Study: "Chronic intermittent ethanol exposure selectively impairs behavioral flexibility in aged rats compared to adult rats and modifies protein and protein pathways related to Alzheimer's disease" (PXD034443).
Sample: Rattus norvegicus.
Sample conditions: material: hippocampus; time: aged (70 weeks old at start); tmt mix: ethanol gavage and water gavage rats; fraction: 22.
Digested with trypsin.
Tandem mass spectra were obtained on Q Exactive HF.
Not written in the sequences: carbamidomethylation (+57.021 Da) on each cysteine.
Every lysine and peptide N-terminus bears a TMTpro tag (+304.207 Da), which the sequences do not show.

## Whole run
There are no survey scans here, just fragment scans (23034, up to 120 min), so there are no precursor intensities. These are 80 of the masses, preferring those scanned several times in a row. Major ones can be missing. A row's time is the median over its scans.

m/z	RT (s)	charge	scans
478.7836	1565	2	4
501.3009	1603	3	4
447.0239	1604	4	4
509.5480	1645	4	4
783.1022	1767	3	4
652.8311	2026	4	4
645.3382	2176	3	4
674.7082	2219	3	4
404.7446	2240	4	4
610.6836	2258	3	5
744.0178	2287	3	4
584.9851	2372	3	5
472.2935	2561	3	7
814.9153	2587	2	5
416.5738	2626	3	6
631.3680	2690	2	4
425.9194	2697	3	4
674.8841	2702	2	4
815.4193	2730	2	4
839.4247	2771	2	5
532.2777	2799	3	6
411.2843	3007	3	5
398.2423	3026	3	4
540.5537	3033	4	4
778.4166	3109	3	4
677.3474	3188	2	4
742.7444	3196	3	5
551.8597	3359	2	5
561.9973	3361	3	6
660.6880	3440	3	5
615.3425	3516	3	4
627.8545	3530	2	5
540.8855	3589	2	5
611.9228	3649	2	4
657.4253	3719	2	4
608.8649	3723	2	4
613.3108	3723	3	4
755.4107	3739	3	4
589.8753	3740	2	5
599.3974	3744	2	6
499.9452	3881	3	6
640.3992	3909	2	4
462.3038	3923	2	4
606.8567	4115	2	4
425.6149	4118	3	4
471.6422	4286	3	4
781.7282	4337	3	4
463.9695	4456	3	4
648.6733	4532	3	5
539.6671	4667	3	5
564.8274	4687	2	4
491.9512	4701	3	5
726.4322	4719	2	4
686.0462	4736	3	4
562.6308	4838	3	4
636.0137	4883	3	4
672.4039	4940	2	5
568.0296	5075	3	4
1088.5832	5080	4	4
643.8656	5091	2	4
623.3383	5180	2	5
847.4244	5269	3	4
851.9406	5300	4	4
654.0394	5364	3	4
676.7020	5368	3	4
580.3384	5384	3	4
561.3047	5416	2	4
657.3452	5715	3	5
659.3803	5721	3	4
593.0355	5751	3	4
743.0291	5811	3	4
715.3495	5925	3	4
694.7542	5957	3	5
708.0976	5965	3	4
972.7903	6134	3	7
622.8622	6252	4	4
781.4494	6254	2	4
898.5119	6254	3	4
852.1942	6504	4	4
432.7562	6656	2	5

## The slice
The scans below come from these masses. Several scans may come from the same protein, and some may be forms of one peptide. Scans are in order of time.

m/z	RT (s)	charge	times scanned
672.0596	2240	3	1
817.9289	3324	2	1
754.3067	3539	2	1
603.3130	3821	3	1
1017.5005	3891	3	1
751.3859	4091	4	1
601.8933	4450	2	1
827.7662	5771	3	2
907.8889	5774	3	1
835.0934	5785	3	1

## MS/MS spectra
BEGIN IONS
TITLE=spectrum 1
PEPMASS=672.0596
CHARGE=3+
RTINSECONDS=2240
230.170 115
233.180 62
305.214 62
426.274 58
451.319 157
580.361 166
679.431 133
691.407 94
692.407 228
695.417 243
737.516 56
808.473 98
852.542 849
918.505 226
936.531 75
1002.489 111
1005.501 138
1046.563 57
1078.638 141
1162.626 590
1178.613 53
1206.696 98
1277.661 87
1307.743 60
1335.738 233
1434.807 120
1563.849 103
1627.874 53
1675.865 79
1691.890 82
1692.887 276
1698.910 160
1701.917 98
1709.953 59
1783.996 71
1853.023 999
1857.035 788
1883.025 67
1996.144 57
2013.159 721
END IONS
Putative peptide: KDPEQEVEK
Match confidence: 0.99
Protein: Arsenite-resistance protein 2 (Srrt, A0A8I6AM26)
Assigned peaks:
  305.214 whole tag
  451.319 y1
  580.361 y2
  679.431 y3
  737.516 b1
  808.473 y4
  852.542 b2
  936.531 y5
  1078.638 b4
  1162.626 y7
  1206.696 b5
  1277.661 y8
  1307.743 a6
  1335.738 b6
  1434.807 b7
  1563.849 b8

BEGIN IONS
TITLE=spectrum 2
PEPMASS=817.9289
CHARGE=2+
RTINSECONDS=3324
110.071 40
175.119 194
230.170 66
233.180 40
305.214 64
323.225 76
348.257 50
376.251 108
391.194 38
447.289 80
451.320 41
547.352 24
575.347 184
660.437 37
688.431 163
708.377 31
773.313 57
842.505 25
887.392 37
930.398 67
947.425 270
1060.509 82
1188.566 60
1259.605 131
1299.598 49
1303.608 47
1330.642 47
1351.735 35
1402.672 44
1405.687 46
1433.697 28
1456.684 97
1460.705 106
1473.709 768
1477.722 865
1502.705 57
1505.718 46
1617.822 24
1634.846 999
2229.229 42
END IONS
Putative peptide: AAQLPGLCETDR
Match confidence: 0.99
Protein: Nuclear receptor coactivator (Ncoa1, A0A8I6GLM3)
Assigned peaks:
  175.119 y1
  305.214 whole tag
  348.257 a1
  376.251 b1
  391.194 y3
  447.289 b2
  547.352 a3
  575.347 b3
  660.437 a4
  688.431 b4
  842.505 b6
  930.398 y8-NH3
  947.425 y8
  1060.509 y9
  1188.566 y10
  1259.605 y11
  1634.846 parent

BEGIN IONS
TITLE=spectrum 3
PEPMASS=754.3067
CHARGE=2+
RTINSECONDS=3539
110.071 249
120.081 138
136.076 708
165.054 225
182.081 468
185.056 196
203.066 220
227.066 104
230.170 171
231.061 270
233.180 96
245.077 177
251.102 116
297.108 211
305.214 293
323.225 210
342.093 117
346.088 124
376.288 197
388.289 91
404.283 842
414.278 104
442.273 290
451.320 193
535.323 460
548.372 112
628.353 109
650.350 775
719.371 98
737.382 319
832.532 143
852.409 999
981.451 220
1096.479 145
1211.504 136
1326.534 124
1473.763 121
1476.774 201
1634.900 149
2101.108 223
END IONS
Putative peptide: VMDSDEDDDY
Match confidence: 0.99
Protein: Programmed cell death 5 (Pdcd5, A0ABK0M823)
Assigned peaks:
  136.076 imm(Y)
  182.081 y1
  185.056 int(DS-H2O)
  203.066 int(DS)
  227.066 int(DE-H2O)
  231.061 int(DD)
  245.077 int(DE)
  297.108 y2
  305.214 whole tag
  346.088 int(DDD)
  376.288 a1
  404.283 b1
  535.323 b2
  650.350 b3
  719.371 b4-H2O
  737.382 b4
  852.409 b5
  981.451 b6
  1096.479 b7
  1211.504 b8
  1326.534 b9

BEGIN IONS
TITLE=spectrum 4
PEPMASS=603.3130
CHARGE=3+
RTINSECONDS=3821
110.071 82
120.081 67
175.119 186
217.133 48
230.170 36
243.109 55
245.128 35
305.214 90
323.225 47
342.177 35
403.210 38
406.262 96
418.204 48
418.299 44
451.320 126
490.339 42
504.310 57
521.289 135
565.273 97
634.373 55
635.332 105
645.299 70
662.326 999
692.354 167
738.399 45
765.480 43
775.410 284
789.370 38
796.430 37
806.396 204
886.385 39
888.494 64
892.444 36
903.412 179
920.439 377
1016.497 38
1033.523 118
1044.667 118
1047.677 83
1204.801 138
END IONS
Putative peptide: TDNGNNLLPFQDR
Match confidence: 0.99
Protein: Cytoplasmic polyadenylation element binding protein 3 (Cpeb3, D4AD99)
Assigned peaks:
  120.081 imm(F)
  175.119 y1
  217.133 int(PF-CO)
  245.128 int(PF)
  305.214 whole tag
  342.177 int(NNL)
  406.262 b1
  418.204 y3
  521.289 b2
  565.273 y4
  635.332 b3
  645.299 y5-NH3
  662.326 y5
  692.354 b4
  775.410 y6
  789.370 b5-NH3
  806.396 b5
  888.494 y7
  892.444 a6
  903.412 b6-NH3
  920.439 b6
  1016.497 b7-NH3
  1033.523 b7

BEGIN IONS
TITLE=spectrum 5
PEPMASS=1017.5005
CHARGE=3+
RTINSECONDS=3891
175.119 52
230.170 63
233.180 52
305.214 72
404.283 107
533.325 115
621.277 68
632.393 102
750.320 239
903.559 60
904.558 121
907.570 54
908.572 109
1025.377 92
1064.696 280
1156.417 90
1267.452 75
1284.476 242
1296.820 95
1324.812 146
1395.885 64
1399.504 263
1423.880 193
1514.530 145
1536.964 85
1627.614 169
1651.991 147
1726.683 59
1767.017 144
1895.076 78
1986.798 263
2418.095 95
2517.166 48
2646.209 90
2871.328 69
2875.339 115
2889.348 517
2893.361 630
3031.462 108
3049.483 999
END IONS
Putative peptide: VEVKPYVLDDQMCDECQGTR
Match confidence: 0.99
Protein: Cytoplasmic polyadenylation element binding protein 3 (Cpeb3, D4AD99)
Assigned peaks:
  175.119 y1
  305.214 whole tag
  404.283 b1
  533.325 b2
  621.277 y5
  632.393 b3
  750.320 y6
  1025.377 y8
  1064.696 b4
  1156.417 y9
  1267.452 y10-NH3
  1284.476 y10
  1296.820 a6
  1324.812 b6
  1395.885 a7
  1399.504 y11
  1423.880 b7
  1514.530 y12
  1536.964 b8
  1627.614 y13
  1651.991 b9
  1726.683 y14
  1767.017 b10
  1895.076 b11
  1986.798 y16

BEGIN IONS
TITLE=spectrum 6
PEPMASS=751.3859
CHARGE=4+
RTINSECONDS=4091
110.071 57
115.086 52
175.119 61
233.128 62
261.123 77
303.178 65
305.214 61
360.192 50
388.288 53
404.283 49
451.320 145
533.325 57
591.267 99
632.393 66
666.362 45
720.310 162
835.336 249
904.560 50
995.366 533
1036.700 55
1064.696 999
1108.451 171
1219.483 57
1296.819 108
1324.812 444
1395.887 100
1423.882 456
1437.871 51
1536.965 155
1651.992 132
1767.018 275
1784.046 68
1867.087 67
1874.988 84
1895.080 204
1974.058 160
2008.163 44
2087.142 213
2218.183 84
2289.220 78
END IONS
Putative peptide: VEVKPYVLDDQLCDECQGAR
Match confidence: 0.99
Protein: a variant or close relative of Cytoplasmic polyadenylation element binding protein 3 (Cpeb3, D4AD99)
Assigned peaks:
  175.119 y1
  233.128 int(PY-CO)
  261.123 int(PY)
  303.178 y3
  305.214 whole tag
  360.192 int(PYV)
  404.283 b1
  533.325 b2
  591.267 y5
  632.393 b3
  720.310 y6
  835.336 y7
  995.366 y8
  1036.700 a4
  1064.696 b4
  1108.451 y9
  1219.483 y10-NH3
  1296.819 a6
  1324.812 b6
  1395.887 a7
  1423.882 b7
  1536.965 b8
  1651.992 b9
  1767.018 b10
  1867.087 a11
  1895.080 b11
  2008.163 b12

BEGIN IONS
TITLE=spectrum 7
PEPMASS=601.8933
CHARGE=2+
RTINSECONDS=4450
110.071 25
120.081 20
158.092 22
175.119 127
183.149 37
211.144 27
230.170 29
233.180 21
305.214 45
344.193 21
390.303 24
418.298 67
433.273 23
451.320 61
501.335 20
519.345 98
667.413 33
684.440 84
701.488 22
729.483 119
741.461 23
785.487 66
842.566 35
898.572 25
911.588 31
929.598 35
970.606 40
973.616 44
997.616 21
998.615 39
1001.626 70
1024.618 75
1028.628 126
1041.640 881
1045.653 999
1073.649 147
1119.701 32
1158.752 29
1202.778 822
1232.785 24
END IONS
Putative peptide: LTPLLSVR
Match confidence: 0.99
Protein: Arsenite-resistance protein 2 (Srrt, A0A8I6AM26)
Assigned peaks:
  158.092 y1-NH3
  175.119 y1
  305.214 whole tag
  344.193 y3-NH3
  390.303 a1
  418.298 b1
  501.335 b2-H2O
  519.345 b2
  667.413 y6-NH3
  684.440 y6
  701.488 a4
  729.483 b4
  785.487 y7
  842.566 b5
  911.588 b6-H2O
  929.598 b6
  1202.778 parent

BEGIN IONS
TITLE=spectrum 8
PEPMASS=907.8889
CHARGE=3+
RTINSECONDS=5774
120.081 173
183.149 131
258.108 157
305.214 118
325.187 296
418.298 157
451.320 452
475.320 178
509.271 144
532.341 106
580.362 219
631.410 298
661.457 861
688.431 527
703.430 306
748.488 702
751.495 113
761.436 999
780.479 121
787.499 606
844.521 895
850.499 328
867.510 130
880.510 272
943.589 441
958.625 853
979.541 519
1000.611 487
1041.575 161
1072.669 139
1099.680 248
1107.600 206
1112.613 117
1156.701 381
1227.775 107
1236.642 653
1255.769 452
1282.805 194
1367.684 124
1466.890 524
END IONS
Putative peptide: AVGVGVGVGVGVPSPLNPISPLK
Match confidence: 0.99
Protein: Cytoplasmic polyadenylation element binding protein 3 (Cpeb3, D4AD99)
Assigned peaks:
  305.214 whole tag
  325.187 int(PLN)
  451.320 y1
  475.320 b2
  509.271 int(PSPLN)
  532.341 b3
  631.410 b4
  661.457 y3
  688.431 b5
  748.488 y4
  787.499 b6
  844.521 b7
  943.589 b8
  958.625 y6
  1000.611 b9
  1072.669 y7
  1099.680 b10
  1156.701 b11
  1227.775 a12
  1255.769 b12
  1282.805 y9
  1466.890 y11

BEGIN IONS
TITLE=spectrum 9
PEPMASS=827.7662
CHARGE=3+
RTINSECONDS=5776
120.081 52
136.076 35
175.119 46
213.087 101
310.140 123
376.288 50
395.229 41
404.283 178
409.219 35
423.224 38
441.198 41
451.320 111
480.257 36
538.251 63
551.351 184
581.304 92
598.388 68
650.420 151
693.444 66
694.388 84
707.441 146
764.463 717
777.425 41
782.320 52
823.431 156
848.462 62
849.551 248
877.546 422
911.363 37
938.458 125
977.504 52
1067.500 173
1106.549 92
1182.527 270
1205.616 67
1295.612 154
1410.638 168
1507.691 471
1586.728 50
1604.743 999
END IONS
Putative peptide: VFVGGLPPDIDEDEITASFR
Match confidence: 0.99
Protein: Cytoplasmic polyadenylation element binding protein 3 (Cpeb3, D4AD99)
Assigned peaks:
  120.081 imm(F)
  175.119 y1
  213.087 int(PD)
  310.140 int(PPD)
  376.288 a1
  404.283 b1
  409.219 y3
  423.224 int(LPPD)
  441.198 int(PDID)
  480.257 y4
  538.251 int(PPDID)
  551.351 b2
  581.304 y5
  650.420 b3
  694.388 y6
  707.441 b4
  764.463 b5
  823.431 y7
  849.551 a6
  877.546 b6
  938.458 y8
  1067.500 y9
  1182.527 y10
  1295.612 y11
  1410.638 y12
  1507.691 y13
  1586.728 y14-H2O
  1604.743 y14

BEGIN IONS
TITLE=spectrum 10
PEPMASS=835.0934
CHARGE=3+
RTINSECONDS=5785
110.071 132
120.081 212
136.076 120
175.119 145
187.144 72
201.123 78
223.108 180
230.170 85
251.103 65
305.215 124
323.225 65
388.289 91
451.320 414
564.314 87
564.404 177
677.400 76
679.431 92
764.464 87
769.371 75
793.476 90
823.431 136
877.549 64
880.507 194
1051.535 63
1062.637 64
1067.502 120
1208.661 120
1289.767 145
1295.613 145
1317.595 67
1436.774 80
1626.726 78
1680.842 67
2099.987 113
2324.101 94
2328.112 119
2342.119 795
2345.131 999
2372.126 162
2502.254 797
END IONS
Putative peptide: VFVGGLPPDIDEDEITASFR with a sodium ion in place of a proton (+21.982 Da) (unlocalised)
Match confidence: 0.40
Next best: another sequence or form, 0.60
Protein: Cytoplasmic polyadenylation element binding protein 3 (Cpeb3, D4AD99), if the peptide is right
Assigned peaks:
  120.081 imm(F)
  175.119 y1
  305.215 whole tag
  764.464 b5
  823.431 y7
  877.549 b6
  1067.502 y9
  1208.661 b9
  1295.613 y11
  1436.774 b11
  1626.726 y14
  1680.842 b13
  2099.987 y19

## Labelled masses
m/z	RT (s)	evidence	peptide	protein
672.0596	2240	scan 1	KDPEQEVEK	Srrt
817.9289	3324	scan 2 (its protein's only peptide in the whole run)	AAQLPGLCETDR	Ncoa1 (rests on one peptide)
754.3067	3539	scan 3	VMDSDEDDDY	Pdcd5
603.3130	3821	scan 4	TDNGNNLLPFQDR	Cpeb3
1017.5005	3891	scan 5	VEVKPYVLDDQMCDECQGTR	Cpeb3
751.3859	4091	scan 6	VEVKPYVLDDQLCDECQGAR	a variant or close relative of Cpeb3
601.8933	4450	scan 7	LTPLLSVR	Srrt
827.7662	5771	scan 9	VFVGGLPPDIDEDEITASFR	Cpeb3
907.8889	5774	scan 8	AVGVGVGVGVGVPSPLNPISPLK	Cpeb3
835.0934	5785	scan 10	VFVGGLPPDIDEDEITASFR + a sodium ion in place of a proton (+21.982 Da) (site open) (only a guess)	Cpeb3, if the peptide is right

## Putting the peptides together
- Scans 1 and 7: 2 peptides of Arsenite-resistance protein 2 (Srrt, A0A8I6AM26). These scans cover residues 669-676 and 690-698 of its 874 residues.
- Scans 4, 5, 6, 8 and 9: 5 peptides of Cytoplasmic polyadenylation element binding protein 3 (Cpeb3, D4AD99) or of its close relatives. Scan 10 may belong here too.